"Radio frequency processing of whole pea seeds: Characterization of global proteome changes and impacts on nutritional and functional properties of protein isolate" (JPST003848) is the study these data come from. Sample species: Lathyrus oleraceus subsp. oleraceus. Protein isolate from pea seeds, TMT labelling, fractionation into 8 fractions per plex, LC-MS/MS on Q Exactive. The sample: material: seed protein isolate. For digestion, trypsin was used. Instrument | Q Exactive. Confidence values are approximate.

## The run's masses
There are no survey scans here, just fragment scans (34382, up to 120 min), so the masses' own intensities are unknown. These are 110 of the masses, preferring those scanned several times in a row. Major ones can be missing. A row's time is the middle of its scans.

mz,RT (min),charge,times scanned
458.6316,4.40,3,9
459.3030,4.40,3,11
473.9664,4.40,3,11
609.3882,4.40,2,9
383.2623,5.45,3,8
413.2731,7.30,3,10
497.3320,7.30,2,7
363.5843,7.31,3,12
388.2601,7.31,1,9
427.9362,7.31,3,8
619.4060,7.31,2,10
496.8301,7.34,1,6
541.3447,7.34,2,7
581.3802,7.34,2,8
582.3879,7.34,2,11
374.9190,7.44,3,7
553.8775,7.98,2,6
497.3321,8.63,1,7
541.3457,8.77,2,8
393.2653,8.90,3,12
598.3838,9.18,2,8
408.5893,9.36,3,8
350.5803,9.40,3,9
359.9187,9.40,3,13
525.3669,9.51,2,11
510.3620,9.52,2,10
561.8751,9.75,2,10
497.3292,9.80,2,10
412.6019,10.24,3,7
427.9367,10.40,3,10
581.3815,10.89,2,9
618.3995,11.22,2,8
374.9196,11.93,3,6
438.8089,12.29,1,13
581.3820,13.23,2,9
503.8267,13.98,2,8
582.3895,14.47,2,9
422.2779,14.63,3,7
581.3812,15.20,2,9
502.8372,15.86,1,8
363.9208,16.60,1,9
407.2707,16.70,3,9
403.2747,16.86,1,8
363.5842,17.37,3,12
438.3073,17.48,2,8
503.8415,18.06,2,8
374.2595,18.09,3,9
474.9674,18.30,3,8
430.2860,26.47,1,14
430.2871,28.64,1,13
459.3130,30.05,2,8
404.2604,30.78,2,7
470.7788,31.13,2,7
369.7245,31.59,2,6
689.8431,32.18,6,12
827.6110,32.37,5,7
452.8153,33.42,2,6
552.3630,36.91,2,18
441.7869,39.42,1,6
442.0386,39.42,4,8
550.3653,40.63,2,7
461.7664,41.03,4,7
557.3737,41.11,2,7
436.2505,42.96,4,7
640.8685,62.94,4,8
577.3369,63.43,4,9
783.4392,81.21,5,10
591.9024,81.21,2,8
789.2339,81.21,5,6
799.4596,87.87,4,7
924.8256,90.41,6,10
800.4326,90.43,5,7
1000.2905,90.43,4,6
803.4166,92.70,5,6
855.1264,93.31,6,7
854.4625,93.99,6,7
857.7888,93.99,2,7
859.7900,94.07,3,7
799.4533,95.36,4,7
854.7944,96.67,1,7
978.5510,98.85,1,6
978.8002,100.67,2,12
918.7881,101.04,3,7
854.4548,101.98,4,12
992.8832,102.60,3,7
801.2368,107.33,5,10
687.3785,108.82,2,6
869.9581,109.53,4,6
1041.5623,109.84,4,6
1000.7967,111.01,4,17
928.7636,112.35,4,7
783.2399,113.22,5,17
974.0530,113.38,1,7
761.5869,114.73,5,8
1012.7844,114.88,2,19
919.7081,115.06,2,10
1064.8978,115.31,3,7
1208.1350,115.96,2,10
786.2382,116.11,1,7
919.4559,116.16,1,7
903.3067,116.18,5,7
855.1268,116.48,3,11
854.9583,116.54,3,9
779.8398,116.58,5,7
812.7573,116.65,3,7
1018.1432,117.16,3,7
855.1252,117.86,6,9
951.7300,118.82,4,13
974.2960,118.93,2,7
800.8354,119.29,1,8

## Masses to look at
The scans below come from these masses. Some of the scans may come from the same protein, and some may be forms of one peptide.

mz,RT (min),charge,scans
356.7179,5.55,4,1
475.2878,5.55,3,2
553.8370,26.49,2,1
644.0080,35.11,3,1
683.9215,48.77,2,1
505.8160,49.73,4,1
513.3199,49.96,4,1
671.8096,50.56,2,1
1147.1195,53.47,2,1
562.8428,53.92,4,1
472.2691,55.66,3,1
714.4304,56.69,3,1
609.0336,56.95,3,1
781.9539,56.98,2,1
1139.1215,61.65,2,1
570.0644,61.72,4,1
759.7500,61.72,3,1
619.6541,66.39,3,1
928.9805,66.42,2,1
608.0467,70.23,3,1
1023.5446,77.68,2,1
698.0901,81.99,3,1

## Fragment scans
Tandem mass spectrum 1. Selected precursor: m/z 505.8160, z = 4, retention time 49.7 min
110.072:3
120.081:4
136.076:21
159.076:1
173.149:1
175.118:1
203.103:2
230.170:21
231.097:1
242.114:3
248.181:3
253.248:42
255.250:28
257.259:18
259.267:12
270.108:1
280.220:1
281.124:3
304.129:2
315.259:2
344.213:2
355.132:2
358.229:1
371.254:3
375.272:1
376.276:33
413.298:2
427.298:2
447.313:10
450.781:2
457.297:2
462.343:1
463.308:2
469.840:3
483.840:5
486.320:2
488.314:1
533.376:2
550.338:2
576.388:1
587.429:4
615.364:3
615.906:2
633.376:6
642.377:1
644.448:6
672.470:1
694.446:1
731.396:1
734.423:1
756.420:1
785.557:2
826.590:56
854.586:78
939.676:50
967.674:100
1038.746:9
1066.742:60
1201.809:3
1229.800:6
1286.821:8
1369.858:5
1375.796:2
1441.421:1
Peak assignments: imm(Y) 136.076; int GT 159.076; int TE-CO 203.103; whole tag 230.170; int TE 231.097; b(3)^2+ 371.254; y(1) 376.276; y(2) 447.313; y(3)-H2O 486.320; b(1) 587.429; y(4)-H2O 615.364; y(4) 633.376; b(2) 644.448; b(9)^2+ 694.446; y(5) 734.423; a(4) 826.590; b(4) 854.586; a(5) 939.676; b(5) 967.674; a(6) 1038.746; b(6) 1066.742; a(7) 1201.809; b(7) 1229.800; b(8) 1286.821; b(9)-H2O 1369.858
Putative peptide: (tmt)-K(tmt)GPLIVYGTEGAK(tmt)
Assignment confidence: firm

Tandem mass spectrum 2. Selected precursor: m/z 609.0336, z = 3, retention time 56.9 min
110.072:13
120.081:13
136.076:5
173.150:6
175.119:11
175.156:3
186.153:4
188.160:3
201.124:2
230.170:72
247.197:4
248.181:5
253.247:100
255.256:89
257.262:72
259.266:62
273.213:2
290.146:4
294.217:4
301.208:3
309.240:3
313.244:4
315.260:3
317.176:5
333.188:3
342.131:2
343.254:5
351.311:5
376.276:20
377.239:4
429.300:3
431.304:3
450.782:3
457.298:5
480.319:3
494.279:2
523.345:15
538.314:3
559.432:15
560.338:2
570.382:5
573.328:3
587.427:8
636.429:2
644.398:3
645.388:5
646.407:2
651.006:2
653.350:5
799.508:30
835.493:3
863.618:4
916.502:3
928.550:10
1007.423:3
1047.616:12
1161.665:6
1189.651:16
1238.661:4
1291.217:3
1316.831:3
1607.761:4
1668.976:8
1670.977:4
Peak assignments: imm(F) 120.081; whole tag 230.170; b(1)^2+ 294.217; y(1) 376.276; y(2) 523.345; b(5)^2+ 538.314; a(1) 559.432; b(1) 587.427; y(3) 636.429; b(3) 799.508; b(4) 928.550; a(6) 1161.665; b(6) 1189.651; y(8) 1238.661
Putative peptide: (tmt)-K(tmt)PDEFNIFK(tmt)
Assignment confidence: firm

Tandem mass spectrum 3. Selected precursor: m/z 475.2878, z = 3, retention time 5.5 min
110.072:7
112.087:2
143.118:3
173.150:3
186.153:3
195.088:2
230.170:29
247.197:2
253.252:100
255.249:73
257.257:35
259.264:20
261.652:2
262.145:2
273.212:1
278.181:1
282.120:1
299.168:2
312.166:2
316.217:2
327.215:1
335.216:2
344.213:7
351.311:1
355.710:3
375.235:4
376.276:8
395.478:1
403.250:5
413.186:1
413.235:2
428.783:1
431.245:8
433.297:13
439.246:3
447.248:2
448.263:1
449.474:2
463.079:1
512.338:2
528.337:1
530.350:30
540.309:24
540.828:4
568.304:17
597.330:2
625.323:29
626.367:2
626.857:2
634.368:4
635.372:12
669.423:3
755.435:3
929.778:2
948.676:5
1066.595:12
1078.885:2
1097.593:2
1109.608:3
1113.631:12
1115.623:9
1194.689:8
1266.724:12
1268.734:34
Peak assignments: imm(H) 110.072; imm(R-NH3) 112.087; whole tag 230.170; int SHG 282.120; a(1) 316.217; int GIR 327.215; y(4)-NH3^2+ 335.216; b(1) 344.213; y(1) 376.276; a(2) 403.250; b(2)-H2O 413.235; y(6)^2+ 428.783; b(2) 431.245; y(2) 433.297; b(6)-NH3^2+ 439.246; y(3)-H2O 512.338; y(3) 530.350; a(3) 540.309; y(8)^2+ 540.828; b(3) 568.304; a(4) 597.330; b(4) 625.323; y(4)-NH3 669.423
Putative peptide: (tmt)-NSHGIRPGK(tmt)
Assignment confidence: firm

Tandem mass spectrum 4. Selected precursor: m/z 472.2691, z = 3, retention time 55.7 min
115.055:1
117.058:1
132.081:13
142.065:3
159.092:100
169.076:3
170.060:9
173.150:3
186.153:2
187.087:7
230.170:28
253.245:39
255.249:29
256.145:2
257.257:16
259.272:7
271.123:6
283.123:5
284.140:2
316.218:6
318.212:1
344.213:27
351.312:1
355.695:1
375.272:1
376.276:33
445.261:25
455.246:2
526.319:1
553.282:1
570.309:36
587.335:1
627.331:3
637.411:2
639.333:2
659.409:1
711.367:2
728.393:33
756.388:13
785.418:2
Peak assignments: imm(W) 159.092; whole tag 230.170; int PW-CO 256.145; int PW 284.140; a(1) 316.218; b(1) 344.213; y(1) 376.276; a(2) 445.261; b(2)-H2O 455.246; b(3)-NH3 553.282; b(3) 570.309; y(3) 659.409; a(4) 728.393; b(4) 756.388
Putative peptide: (tmt)-NEPWWPK(tmt)
Assignment confidence: fair

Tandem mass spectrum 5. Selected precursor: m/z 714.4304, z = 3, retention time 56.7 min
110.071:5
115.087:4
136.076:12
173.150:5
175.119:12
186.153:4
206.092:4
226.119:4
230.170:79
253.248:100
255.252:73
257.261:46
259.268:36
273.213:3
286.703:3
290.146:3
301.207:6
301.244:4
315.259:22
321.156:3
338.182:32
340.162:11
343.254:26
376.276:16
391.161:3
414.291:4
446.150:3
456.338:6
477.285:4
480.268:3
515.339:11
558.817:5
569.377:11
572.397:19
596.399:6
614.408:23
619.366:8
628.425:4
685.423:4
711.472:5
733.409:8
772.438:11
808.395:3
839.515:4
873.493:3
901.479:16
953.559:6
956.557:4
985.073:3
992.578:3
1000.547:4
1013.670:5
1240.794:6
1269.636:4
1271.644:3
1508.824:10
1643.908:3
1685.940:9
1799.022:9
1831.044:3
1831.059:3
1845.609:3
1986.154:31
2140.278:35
Peak assignments: whole tag 230.170; y(3)^2+ 286.703; a(1) 315.259; b(1) 343.254; y(1) 376.276; y(5)^2+ 414.291; int NSDE 446.150; b(2) 456.338; y(3) 572.397; y(10)^2+ 685.423; y(4)-NH3 711.472; b(5) 772.438; a(6) 873.493; b(6) 901.479; b(7) 1000.547; y(7) 1013.670; y(9) 1240.794; y(13) 1685.940; y(14) 1799.022
Putative peptide: (tmt)-IINSDEVQSVVRPVK(tmt)
Assignment confidence: firm

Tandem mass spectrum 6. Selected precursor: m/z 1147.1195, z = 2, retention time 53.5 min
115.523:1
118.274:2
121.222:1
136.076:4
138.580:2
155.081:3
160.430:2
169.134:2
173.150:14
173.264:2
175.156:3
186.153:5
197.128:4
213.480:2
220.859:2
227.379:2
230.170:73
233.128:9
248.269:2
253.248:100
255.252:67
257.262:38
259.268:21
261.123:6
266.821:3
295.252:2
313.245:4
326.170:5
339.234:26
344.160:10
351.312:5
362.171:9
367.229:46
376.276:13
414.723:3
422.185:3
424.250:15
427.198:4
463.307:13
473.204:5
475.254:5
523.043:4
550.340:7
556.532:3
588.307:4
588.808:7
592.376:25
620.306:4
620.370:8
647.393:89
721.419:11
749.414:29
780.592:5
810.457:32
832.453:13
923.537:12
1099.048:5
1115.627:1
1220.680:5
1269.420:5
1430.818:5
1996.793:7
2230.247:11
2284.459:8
Peak assignments: imm(Y) 136.076; whole tag 230.170; int PVE 326.170; a(1) 339.234; int PYT-H2O 344.160; int PYT 362.171; b(1) 367.229; y(1) 376.276; b(2) 424.250; y(2) 463.307; int PVEM(ox) 473.204; int PYTL 475.254; y(3) 550.340; a(4) 592.376; b(9)-H2O^2+ 620.306; b(4) 620.370; y(4) 647.393; a(5) 721.419; b(5) 749.414; y(5) 810.457; b(6)-CH4SO 832.453; y(6) 923.537
Putative peptide: (tmt)-HGPVEM(ox)PYTLLYPSSK(tmt)
Assignment confidence: firm

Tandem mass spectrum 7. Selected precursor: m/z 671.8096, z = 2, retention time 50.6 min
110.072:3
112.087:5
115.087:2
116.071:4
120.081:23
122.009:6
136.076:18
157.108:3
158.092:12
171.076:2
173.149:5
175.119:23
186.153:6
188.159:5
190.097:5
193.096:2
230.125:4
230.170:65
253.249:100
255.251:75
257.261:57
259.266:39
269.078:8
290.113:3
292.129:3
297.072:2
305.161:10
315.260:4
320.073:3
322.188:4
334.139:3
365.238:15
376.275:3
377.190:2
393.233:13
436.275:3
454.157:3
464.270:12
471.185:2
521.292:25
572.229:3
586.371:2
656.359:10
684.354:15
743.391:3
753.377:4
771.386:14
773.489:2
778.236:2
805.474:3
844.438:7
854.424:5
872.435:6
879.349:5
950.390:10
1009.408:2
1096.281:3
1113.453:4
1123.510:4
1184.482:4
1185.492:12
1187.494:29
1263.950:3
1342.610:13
Peak assignments: imm(R-NH3) 112.087; imm(F) 120.081; imm(Y) 136.076; y(1)-H2O 157.108; y(1)-NH3 158.092; y(1) 175.119; whole tag 230.170; int AGY 292.129; y(2)-NH3 305.161; y(2) 322.188; a(1) 365.238; b(1) 393.233; a(2) 436.275; y(3)-NH3 454.157; b(2) 464.270; y(3) 471.185; b(3) 521.292; y(4) 572.229; a(4) 656.359; b(4) 684.354; a(5) 743.391; b(5)-H2O 753.377; b(5) 771.386; a(6) 844.438; b(6)-H2O 854.424; b(6) 872.435; y(7) 879.349; y(8) 950.390; precursor 1342.610
Putative peptide: [+229.1629]-YAGYSTC[+45.9877]FR
Assignment confidence: good

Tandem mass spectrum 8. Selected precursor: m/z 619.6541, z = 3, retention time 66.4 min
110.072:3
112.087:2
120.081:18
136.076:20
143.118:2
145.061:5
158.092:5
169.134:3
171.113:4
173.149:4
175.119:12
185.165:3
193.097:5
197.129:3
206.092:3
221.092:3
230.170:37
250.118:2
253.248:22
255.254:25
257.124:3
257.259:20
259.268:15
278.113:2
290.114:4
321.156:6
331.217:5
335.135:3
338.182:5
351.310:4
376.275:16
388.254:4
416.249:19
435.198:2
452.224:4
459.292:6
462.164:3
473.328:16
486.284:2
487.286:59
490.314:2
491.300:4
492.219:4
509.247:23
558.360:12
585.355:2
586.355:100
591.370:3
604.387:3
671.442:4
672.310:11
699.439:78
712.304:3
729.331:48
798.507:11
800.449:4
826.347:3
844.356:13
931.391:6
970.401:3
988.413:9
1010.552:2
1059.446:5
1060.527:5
Peak assignments: imm(R-NH3) 112.087; imm(Y) 136.076; int AV-CO 143.118; int GS 145.061; y(1)-NH3 158.092; int AV 171.113; y(1) 175.119; int GY-CO 193.097; int GY 221.092; whole tag 230.170; int NY-CO 250.118; int NY 278.113; y(2)-NH3 321.156; int YGN 335.135; y(2) 338.182; a(1) 388.254; b(1) 416.249; y(3)-NH3 435.198; y(3) 452.224; a(2) 459.292; b(2) 487.286; y(4)-NH3 492.219; y(4) 509.247; a(3) 558.360; b(3) 586.355; a(4) 671.442; y(5) 672.310; b(4) 699.439; y(6)-NH3 712.304; y(6) 729.331; b(5) 798.507; y(7) 844.356; y(8) 931.391; y(9)-H2O 970.401; y(9) 988.413; y(10) 1059.446
Putative peptide: (tmt)-WAVLVAGSN(deam)GYGNYR
Assignment confidence: firm

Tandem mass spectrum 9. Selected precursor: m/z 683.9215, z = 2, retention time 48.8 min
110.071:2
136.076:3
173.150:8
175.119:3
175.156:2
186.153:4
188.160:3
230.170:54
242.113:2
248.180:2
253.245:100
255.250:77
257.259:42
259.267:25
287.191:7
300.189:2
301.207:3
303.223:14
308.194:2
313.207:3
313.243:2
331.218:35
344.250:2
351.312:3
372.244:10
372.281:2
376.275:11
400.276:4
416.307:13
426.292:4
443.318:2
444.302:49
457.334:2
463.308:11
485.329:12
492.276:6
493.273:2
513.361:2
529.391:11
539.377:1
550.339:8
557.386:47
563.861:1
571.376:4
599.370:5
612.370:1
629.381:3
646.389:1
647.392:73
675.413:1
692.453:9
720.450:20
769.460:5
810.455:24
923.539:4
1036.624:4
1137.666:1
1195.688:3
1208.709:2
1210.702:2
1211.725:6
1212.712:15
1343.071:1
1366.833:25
Compared with scan 6, the neutral mass is about 926.40 Da lighter. Shared peaks include that scan's y(1), y(2), y(3), y(4), y(5) and y(6).
Peak assignments: imm(Y) 136.076; whole tag 230.170; a(1) 303.223; b(1) 331.218; y(1) 376.275; a(2) 416.307; b(2)-H2O 426.292; b(2) 444.302; y(2) 463.308; a(3) 529.391; b(3)-H2O 539.377; y(3) 550.339; b(3) 557.386; y(4)-H2O 629.381; y(4) 647.392; precursor-NH3^2+ 675.413; a(4) 692.453; b(4) 720.450; y(5) 810.455; y(6) 923.539; y(7) 1036.624; precursor 1366.833
Putative peptide: (tmt)-TLLYPSSK(tmt)
Assignment confidence: firm

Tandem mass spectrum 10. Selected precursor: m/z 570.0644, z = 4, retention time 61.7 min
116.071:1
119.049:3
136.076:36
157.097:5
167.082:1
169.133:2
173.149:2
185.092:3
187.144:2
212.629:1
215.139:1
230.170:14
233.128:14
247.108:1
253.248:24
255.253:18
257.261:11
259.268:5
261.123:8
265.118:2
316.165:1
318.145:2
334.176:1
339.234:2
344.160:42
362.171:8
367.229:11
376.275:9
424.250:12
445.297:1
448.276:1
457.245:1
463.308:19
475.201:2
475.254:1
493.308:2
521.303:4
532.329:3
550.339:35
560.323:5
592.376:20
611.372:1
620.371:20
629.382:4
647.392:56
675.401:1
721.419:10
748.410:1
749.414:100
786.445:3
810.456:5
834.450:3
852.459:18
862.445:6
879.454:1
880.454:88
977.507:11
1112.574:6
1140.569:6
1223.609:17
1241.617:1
Relative to scan 6, the neutral mass is about 16.00 Da lighter. The peaks in common include scan 6's b(2), b(4), b(5), y(1), y(2), y(3), y(4) and y(5).
Peak assignments: imm(Y) 136.076; int PS-CO 157.097; int PS-H2O 167.082; int PS 185.092; int TL-CO 187.144; b(2)^2+ 212.629; int TL 215.139; whole tag 230.170; int PY-CO 233.128; int YT-H2O 247.108; int PY 261.123; int YT 265.118; a(1) 339.234; int PYT-H2O 344.160; int PYT 362.171; b(1) 367.229; y(1) 376.275; b(2) 424.250; y(2)-H2O 445.297; y(2) 463.308; int PYTL 475.254; a(3) 493.308; b(3) 521.303; y(3)-H2O 532.329; y(3) 550.339; a(4) 592.376; b(4) 620.371; y(4)-H2O 629.382; y(4) 647.392; a(5) 721.419; b(5) 749.414; y(5) 810.456; a(6) 852.459; b(6)-H2O 862.445; b(6) 880.454; b(7) 977.507; a(8) 1112.574; b(8) 1140.569; b(9)-H2O 1223.609; b(9) 1241.617
Putative peptide: (tmt)-HGPVEMPYTLLYPSSK(tmt)
Assignment confidence: firm

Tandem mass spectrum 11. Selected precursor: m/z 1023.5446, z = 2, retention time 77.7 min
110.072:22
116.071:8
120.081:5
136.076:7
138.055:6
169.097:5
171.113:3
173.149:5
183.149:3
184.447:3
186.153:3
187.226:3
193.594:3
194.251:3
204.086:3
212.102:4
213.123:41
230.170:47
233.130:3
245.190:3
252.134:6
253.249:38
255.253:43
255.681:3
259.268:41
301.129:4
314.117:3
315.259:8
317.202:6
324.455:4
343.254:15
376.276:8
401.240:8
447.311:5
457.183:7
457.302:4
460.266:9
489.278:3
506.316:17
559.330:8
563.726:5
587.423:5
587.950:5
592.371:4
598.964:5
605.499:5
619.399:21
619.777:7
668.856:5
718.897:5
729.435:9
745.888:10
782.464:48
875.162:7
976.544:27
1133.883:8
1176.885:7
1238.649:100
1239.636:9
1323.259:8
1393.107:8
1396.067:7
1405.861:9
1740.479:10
Peak assignments: imm(H) 110.072; y(1) 116.071; imm(F) 120.081; imm(Y) 136.076; int PA 169.097; y(2) 213.123; whole tag 230.170; int YH 301.129; a(1) 315.259; b(1) 343.254; int HGFD 457.183; b(2) 506.316; b(3) 619.399; b(4) 782.464; b(6) 976.544; b(8) 1238.649
Putative peptide: (tmt)-LYLYHGFDPATVNLPP
Assignment confidence: firm

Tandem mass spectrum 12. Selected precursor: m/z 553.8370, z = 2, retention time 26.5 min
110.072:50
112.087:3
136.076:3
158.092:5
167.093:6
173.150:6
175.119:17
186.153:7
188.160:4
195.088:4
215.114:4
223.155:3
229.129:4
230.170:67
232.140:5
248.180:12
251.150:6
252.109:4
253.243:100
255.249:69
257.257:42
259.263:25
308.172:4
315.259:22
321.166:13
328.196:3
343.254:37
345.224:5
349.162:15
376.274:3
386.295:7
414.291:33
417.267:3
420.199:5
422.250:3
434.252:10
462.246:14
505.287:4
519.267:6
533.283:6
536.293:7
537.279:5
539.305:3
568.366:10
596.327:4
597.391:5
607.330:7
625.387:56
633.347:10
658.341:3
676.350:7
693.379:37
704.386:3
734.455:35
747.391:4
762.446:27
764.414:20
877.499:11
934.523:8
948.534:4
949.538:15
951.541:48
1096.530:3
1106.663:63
Peak assignments: imm(H) 110.072; imm(R-NH3) 112.087; y(1)-NH3 158.092; y(1) 175.119; y(2)-NH3 215.114; whole tag 230.170; y(2) 232.140; int GGH 252.109; int GHL 308.172; a(1) 315.259; y(3)-NH3 328.196; b(1) 343.254; y(3) 345.224; int PGGH 349.162; a(2) 386.295; b(2) 414.291; int PGGHL 462.246; int PGGHLG 519.267; y(5) 539.305; b(4) 568.366; y(6) 596.327; a(5) 597.391; b(5) 625.387; y(7)-NH3 676.350; y(7) 693.379; a(6) 734.455; y(8)-NH3 747.391; b(6) 762.446; y(8) 764.414; precursor 1106.663
Putative peptide: (tmt)-LAPGGHLGR
Assignment confidence: firm

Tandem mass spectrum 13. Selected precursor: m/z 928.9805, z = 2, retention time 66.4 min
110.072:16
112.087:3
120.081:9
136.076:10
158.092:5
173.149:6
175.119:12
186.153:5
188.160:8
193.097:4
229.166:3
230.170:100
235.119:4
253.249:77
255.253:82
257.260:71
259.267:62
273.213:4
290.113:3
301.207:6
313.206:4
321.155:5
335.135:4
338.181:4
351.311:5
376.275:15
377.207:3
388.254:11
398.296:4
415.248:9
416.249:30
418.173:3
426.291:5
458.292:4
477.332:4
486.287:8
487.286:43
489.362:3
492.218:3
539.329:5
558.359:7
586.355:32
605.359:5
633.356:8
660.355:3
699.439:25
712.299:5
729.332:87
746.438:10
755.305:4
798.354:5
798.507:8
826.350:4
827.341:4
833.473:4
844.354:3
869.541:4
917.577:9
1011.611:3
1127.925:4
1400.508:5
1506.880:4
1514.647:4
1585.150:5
Same neutral mass as scan 8, in a different charge state and at about the same time. Shared peaks include scan 8's b(2), b(3), b(4), b(5), y(1), y(2), y(6) and y(7).
Peak assignments: imm(R-NH3) 112.087; imm(Y) 136.076; y(1)-NH3 158.092; y(1) 175.119; whole tag 230.170; y(2)-NH3 321.155; int YGN 335.135; y(2) 338.181; a(1) 388.254; b(1) 416.249; b(2) 487.286; y(4)-NH3 492.218; a(3) 558.359; b(3) 586.355; b(4) 699.439; y(6)-NH3 712.299; y(6) 729.332; b(5) 798.507; y(7) 844.354; b(6) 869.541
Putative peptide: (tmt)-WAVLVAGSN(deam)GYGNYR
Assignment confidence: good

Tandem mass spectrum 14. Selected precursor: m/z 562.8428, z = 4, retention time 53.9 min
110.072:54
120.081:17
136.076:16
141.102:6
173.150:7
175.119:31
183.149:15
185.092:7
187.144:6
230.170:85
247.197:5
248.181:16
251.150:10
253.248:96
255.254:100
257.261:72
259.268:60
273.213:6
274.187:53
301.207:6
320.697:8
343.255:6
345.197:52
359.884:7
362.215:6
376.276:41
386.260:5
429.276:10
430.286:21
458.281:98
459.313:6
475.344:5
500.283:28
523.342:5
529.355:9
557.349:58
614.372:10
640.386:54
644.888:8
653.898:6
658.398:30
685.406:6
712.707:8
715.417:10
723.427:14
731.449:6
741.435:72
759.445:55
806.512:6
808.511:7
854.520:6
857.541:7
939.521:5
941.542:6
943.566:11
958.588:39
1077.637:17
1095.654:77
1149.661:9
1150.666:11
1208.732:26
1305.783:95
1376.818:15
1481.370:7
Peak assignments: imm(H) 110.072; y(1) 175.119; whole tag 230.170; int LH 251.150; y(2) 274.187; b(1) 345.197; y(5)^2+ 429.276; a(2) 430.286; b(2) 458.281; int TK(tmt) 459.313; y(4) 500.283; a(3) 529.355; b(3) 557.349; b(4)-H2O 640.386; y(9)-NH3^2+ 644.888; b(4) 658.398; int TK(tmt)PE 685.406; a(5) 731.449; b(5)-H2O 741.435; b(5) 759.445; int PLHTK(tmt) 806.512; b(6)-H2O 854.520; y(5) 857.541; b(7) 943.566; y(6) 958.588; y(7)-H2O 1077.637; y(7) 1095.654; y(8) 1208.732; y(9) 1305.783; y(10) 1376.818
Putative peptide: (tmt)-DLVTTLAPLHTK(tmt)PEVR
Assignment confidence: firm

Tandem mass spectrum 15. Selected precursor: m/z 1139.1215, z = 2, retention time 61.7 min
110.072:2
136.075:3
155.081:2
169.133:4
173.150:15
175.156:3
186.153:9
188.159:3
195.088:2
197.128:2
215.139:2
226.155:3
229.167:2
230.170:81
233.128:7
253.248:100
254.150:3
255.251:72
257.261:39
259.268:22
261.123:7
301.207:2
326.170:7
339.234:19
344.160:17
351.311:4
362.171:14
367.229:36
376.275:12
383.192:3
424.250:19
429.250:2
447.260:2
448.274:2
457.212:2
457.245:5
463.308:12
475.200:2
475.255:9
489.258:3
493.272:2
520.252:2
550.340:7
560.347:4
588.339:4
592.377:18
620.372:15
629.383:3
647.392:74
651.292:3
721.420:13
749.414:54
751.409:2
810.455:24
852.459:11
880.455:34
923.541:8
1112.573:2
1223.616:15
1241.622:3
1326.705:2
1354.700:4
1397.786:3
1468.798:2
Same neutral mass as scan 10, in a different charge state and at about the same time. Shared peaks include that scan's b(5), b(6), b(9), y(1), y(2), y(3), y(4) and y(5).
Peak assignments: imm(H) 110.072; imm(Y) 136.075; int GP 155.081; int PV-CO 169.133; int PV 197.128; int TL 215.139; whole tag 230.170; int PY-CO 233.128; int GPV 254.150; int PY 261.123; int PVE 326.170; a(1) 339.234; int PYT-H2O 344.160; int PYT 362.171; b(1) 367.229; y(1) 376.275; int GPVE 383.192; b(2) 424.250; int PVEM 457.212; y(2) 463.308; int PYTL 475.255; y(3) 550.340; int PYTLL 588.339; a(4) 592.377; b(4) 620.372; y(4)-H2O 629.383; y(4) 647.392; a(5) 721.420; b(5) 749.414; y(5) 810.455; a(6) 852.459; b(6) 880.455; y(6) 923.541; b(9)-H2O 1223.616; b(9) 1241.622; a(10) 1326.705; b(10) 1354.700; y(10) 1397.786
Putative peptide: (tmt)-HGPVEMPYTLLYPSSK(tmt)
Assignment confidence: firm

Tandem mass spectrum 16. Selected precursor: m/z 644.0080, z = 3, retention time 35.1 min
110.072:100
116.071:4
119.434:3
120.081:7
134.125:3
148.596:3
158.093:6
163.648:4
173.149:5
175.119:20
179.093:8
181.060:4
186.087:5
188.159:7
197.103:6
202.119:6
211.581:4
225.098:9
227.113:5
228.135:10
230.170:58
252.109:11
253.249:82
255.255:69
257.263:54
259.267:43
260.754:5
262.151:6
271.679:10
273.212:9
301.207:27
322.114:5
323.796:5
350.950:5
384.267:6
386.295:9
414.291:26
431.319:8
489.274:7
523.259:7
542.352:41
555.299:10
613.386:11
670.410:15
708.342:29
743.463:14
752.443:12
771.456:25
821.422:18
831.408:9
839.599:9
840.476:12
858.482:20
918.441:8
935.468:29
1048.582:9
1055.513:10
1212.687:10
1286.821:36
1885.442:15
Peak assignments: imm(H) 110.072; imm(F) 120.081; y(1)-NH3 158.093; y(1) 175.119; int GQ 186.087; int SH-CO 197.103; int SH 225.098; int NL 228.135; whole tag 230.170; int HN 252.109; y(2) 262.151; a(1) 273.212; b(1) 301.207; a(2) 386.295; b(2) 414.291; b(8)-H2O^2+ 489.274; y(4) 523.259; b(3) 542.352; b(9)^2+ 555.299; b(4) 613.386; b(5) 670.410; y(6) 708.342; a(6) 743.463; b(6) 771.456; y(7) 821.422; b(7)-H2O 840.476; b(7) 858.482; y(8)-NH3 918.441; y(8) 935.468
Putative peptide: (tmt)-ALQAGTSHNLGQNFSR
Assignment confidence: firm

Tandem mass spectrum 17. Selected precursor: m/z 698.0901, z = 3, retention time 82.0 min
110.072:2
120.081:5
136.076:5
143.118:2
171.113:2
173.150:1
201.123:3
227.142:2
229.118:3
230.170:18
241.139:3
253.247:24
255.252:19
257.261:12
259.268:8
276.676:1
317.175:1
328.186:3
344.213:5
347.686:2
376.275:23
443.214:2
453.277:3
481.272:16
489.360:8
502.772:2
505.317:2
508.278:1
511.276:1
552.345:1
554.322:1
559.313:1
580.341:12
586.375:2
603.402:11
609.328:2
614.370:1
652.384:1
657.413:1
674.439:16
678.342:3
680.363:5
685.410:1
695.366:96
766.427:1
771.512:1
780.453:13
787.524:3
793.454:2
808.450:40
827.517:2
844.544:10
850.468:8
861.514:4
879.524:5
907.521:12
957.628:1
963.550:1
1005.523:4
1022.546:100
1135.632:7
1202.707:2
Peak assignments: imm(H) 110.072; int LG-CO 143.118; int LG 171.113; int DL-CO 201.123; int DL 229.118; whole tag 230.170; b(2)^2+ 241.139; int VDL 328.186; b(1) 344.213; y(1) 376.275; int DLVD 443.214; a(2) 453.277; b(2) 481.272; y(2) 489.360; b(7)-H2O^2+ 502.772; a(3) 552.345; b(8)-H2O^2+ 559.313; b(3) 580.341; y(3)-NH3 586.375; y(3) 603.402; y(4)-NH3 657.413; y(4) 674.439; b(4)-NH3 678.342; b(4) 695.366; a(5) 780.453; y(5) 787.524; b(13)-H2O^2+ 793.454; b(5) 808.450; y(6)-NH3 827.517; y(6) 844.544; a(6) 879.524; b(6) 907.521; y(7) 957.628; b(7)-NH3 1005.523; b(7) 1022.546; b(8) 1135.632
Putative peptide: (tmt)-NHVDLVDLLGIANLK(tmt)
Assignment confidence: firm

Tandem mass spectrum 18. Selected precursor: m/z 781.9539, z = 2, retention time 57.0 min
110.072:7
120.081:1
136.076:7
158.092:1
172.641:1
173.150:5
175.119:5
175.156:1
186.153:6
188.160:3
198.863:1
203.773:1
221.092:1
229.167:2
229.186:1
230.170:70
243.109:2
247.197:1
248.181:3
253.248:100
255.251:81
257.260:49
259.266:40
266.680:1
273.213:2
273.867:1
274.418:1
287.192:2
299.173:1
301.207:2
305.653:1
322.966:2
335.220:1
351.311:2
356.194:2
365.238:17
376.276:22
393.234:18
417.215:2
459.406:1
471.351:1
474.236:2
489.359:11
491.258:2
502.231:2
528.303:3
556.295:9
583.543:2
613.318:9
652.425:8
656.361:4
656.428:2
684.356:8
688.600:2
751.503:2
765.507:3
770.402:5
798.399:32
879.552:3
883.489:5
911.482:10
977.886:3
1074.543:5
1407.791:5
Peak assignments: imm(Y) 136.076; whole tag 230.170; int GAN 243.109; int ANL 299.173; int GANL 356.194; a(1) 365.238; y(1) 376.276; b(1) 393.234; y(2)-H2O 471.351; y(2) 489.359; a(2) 528.303; b(2) 556.295; b(3) 613.318; y(3) 652.425; a(4) 656.361; b(4) 684.356; y(4) 765.507; a(5) 770.402; b(5) 798.399; y(5) 879.552; a(6) 883.489; b(6) 911.482; b(7) 1074.543
Putative peptide: (tmt)-YYGANLYLK(tmt)
Assignment confidence: firm

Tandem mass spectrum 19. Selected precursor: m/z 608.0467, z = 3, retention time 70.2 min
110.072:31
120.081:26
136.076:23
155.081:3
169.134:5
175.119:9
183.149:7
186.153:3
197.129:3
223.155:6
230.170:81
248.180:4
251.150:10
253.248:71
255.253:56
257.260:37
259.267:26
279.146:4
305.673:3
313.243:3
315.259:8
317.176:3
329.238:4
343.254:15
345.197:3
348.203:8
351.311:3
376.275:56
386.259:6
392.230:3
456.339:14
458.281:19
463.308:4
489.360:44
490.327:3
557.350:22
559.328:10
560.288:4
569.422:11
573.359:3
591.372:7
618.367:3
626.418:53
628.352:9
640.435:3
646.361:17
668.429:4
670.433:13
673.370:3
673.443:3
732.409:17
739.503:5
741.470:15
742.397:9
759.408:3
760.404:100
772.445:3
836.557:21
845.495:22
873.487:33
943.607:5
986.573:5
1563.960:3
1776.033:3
Peak assignments: imm(H) 110.072; int IH-CO 223.155; whole tag 230.170; int IH 251.150; a(1) 315.259; b(1) 343.254; int PIH 348.203; y(1) 376.275; b(2) 458.281; y(2) 489.360; b(3) 559.328; a(4) 618.367; y(3) 626.418; b(4)-H2O 628.352; b(4) 646.361; a(5) 732.409; y(4) 739.503; b(5)-H2O 742.397; b(5) 760.404; y(5) 836.557; a(6) 845.495; b(6) 873.487; b(7) 986.573
Putative peptide: (tmt)-IDTSNLLPIHLK(tmt)
Assignment confidence: firm

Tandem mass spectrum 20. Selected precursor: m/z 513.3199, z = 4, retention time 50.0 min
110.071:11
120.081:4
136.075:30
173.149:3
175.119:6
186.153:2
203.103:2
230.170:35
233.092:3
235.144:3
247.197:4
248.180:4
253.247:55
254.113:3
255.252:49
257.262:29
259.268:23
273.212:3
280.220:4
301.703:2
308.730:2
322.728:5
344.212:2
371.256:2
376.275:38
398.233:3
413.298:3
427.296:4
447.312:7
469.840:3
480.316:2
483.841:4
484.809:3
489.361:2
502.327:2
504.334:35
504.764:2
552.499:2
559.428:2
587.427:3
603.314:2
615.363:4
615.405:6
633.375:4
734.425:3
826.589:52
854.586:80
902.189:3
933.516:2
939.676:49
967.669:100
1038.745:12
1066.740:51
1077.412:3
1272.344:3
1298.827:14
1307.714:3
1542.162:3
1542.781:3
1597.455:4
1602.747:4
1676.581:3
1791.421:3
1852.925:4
Peak assignments: imm(Y) 136.075; whole tag 230.170; b(2)^2+ 322.728; b(3)^2+ 371.256; y(1) 376.275; y(2) 447.312; y(3) 504.334; a(1) 559.428; b(1) 587.427; y(4)-H2O 615.363; b(7)^2+ 615.405; y(4) 633.375; y(5) 734.425; a(4) 826.589; b(4) 854.586; a(5) 939.676; b(5) 967.669; a(6) 1038.745; b(6) 1066.740; b(8)-H2O 1298.827
Putative peptide: (tmt)-K(tmt)GPLIVYSTEGAK(tmt)
Assignment confidence: firm

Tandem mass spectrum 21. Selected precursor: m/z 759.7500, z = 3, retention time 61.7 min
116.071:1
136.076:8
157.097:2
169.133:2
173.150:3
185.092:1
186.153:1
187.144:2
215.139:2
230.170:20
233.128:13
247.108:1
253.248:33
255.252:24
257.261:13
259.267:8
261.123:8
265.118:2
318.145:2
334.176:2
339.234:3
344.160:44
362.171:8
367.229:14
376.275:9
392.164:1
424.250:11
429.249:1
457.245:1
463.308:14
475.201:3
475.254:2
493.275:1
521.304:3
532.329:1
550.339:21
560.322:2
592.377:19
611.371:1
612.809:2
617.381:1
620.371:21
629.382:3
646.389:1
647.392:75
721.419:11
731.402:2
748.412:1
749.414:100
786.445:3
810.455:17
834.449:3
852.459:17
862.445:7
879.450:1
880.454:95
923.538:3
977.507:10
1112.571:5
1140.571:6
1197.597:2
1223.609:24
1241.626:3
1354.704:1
Same neutral mass as scan 15, in a different charge state and at about the same time. Recurring here: scan 15's b(9), b(10), y(1), y(2), y(3), y(4), y(5) and y(6).
Peak assignments: imm(Y) 136.076; int PS-CO 157.097; int PS 185.092; int TL-CO 187.144; int TL 215.139; whole tag 230.170; int PY-CO 233.128; int YT-H2O 247.108; int PY 261.123; int YT 265.118; a(1) 339.234; int PYT-H2O 344.160; int PYT 362.171; b(1) 367.229; y(1) 376.275; int MPY 392.164; b(2) 424.250; y(2) 463.308; int PYTL 475.254; b(3) 521.304; y(3)-H2O 532.329; y(3) 550.339; a(4) 592.377; b(4) 620.371; y(4)-H2O 629.382; y(4) 647.392; a(5) 721.419; b(5)-H2O 731.402; b(5) 749.414; y(5) 810.455; a(6) 852.459; b(6)-H2O 862.445; b(6) 880.454; y(6) 923.538; b(7) 977.507; a(8) 1112.571; b(8) 1140.571; b(9)-H2O 1223.609; b(9) 1241.626; b(10) 1354.704
Putative peptide: (tmt)-HGPVEMPYTLLYPSSK(tmt)
Assignment confidence: firm

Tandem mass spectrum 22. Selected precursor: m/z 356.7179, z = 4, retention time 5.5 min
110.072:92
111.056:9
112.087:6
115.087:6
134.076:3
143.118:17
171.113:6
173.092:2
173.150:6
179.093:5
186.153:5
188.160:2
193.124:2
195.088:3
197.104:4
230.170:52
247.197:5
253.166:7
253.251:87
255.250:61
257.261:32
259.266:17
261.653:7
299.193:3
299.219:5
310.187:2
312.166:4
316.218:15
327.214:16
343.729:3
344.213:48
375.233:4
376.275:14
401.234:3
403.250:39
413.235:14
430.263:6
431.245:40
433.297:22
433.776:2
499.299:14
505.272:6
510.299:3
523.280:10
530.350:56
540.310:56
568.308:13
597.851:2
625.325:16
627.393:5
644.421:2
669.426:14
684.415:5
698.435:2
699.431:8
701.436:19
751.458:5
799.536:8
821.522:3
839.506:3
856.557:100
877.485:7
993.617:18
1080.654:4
Same neutral mass as scan 3, at another charge and at about the same time. The peaks in common include that scan's b(1), b(2), b(3), b(4), y(1), y(2) and y(3).
Peak assignments: imm(H) 110.072; imm(R-NH3) 112.087; int GI-CO 143.118; int GI 171.113; int HG 195.088; whole tag 230.170; a(1) 316.218; int GIR 327.214; y(4)^2+ 343.729; b(1) 344.213; y(1) 376.275; a(2) 403.250; b(2)-H2O 413.235; b(2) 431.245; y(2) 433.297; y(3) 530.350; a(3) 540.310; b(3) 568.308; b(4) 625.325; y(4)-NH3 669.426; y(5) 799.536; y(6) 856.557; b(6)-NH3 877.485; y(7) 993.617; y(8) 1080.654
Putative peptide: (tmt)-NSHGIRPGK(tmt)
Assignment confidence: firm

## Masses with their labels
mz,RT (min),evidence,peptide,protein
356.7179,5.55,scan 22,(tmt)-NSHGIRPGK(tmt),60S ribosomal protein L4 (A0A9D4W4E5)
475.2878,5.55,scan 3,(tmt)-NSHGIRPGK(tmt),60S ribosomal protein L4 (A0A9D4W4E5)
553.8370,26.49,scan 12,(tmt)-LAPGGHLGR,60S ribosomal protein L4 (A0A9D4W4E5)
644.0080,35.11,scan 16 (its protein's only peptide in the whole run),(tmt)-ALQAGTSHNLGQNFSR,proline--tRNA ligase (A0A9D4WMC7) (rests on one peptide)
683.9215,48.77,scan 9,(tmt)-TLLYPSSK(tmt),LOX1.3
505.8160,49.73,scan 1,(tmt)-K(tmt)GPLIVYGTEGAK(tmt),60S ribosomal protein L4 (A0A9D4W4E5)
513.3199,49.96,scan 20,(tmt)-K(tmt)GPLIVYSTEGAK(tmt),a variant or close relative of 60S ribosomal protein L4 (A0A9D4W4E5)
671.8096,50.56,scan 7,[+229.1629]-YAGYSTC[+45.9877]FR,serine--tRNA ligase (A0A9D5AAJ3)
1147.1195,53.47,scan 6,(tmt)-HGPVEM(ox)PYTLLYPSSK(tmt),LOX1.3
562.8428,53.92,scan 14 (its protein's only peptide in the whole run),(tmt)-DLVTTLAPLHTK(tmt)PEVR,non-specific serine/threonine protein kinase (A0A9D5B219) (rests on one peptide)
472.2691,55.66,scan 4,(tmt)-NEPWWPK(tmt) (uncertain),"LOX1.3, if the peptide is right"
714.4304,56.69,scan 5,(tmt)-IINSDEVQSVVRPVK(tmt),60S ribosomal protein L4 (A0A9D4W4E5)
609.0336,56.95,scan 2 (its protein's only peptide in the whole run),(tmt)-K(tmt)PDEFNIFK(tmt),Calcium-transporting ATPase (A0A9D5GYH7) (rests on one peptide)
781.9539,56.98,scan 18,(tmt)-YYGANLYLK(tmt),Polyadenylate-binding protein (A0A9D4WMI5)
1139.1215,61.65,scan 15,(tmt)-HGPVEMPYTLLYPSSK(tmt),LOX1.3
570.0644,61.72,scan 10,(tmt)-HGPVEMPYTLLYPSSK(tmt),LOX1.3
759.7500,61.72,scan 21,(tmt)-HGPVEMPYTLLYPSSK(tmt),LOX1.3
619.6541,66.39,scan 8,(tmt)-WAVLVAGSN(deam)GYGNYR,Legumain prodomain domain-containing protein (A0A9D4XBT9)
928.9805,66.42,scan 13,(tmt)-WAVLVAGSN(deam)GYGNYR,Legumain prodomain domain-containing protein (A0A9D4XBT9)
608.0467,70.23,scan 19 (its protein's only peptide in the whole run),(tmt)-IDTSNLLPIHLK(tmt),Carbohydrate-binding-like fold protein (A0A9D4XPR4) (rests on one peptide)
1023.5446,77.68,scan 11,(tmt)-LYLYHGFDPATVNLPP,Legumain prodomain domain-containing protein (A0A9D4XBT9)
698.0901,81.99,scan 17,(tmt)-NHVDLVDLLGIANLK(tmt),serine--tRNA ligase (A0A9D5AAJ3)

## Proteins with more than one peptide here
- Scans 1, 3, 5, 12, 20 and 22: 5 peptides of 60S ribosomal protein L4 (KIW84_061902, A0A9D4W4E5) or of its close relatives.
- Scans 6, 9, 10, 15 and 21: 2 peptides of Seed linoleate 9S-lipoxygenase-3 (LOX1.3, P09918). These scans cover residues 832-847 of its 861 residues. Scan 4 may belong here too.
- Scans 7 and 17: 2 peptides of serine--tRNA ligase (KIW84_064047, A0A9D5AAJ3). These scans cover residues 142-156 and 258-266 of its 446 residues.
- Scans 8, 11 and 13: 2 peptides of Legumain prodomain domain-containing protein (KIW84_042150, A0A9D4XBT9). These scans cover residues 48-62 and 313-328 of its 482 residues.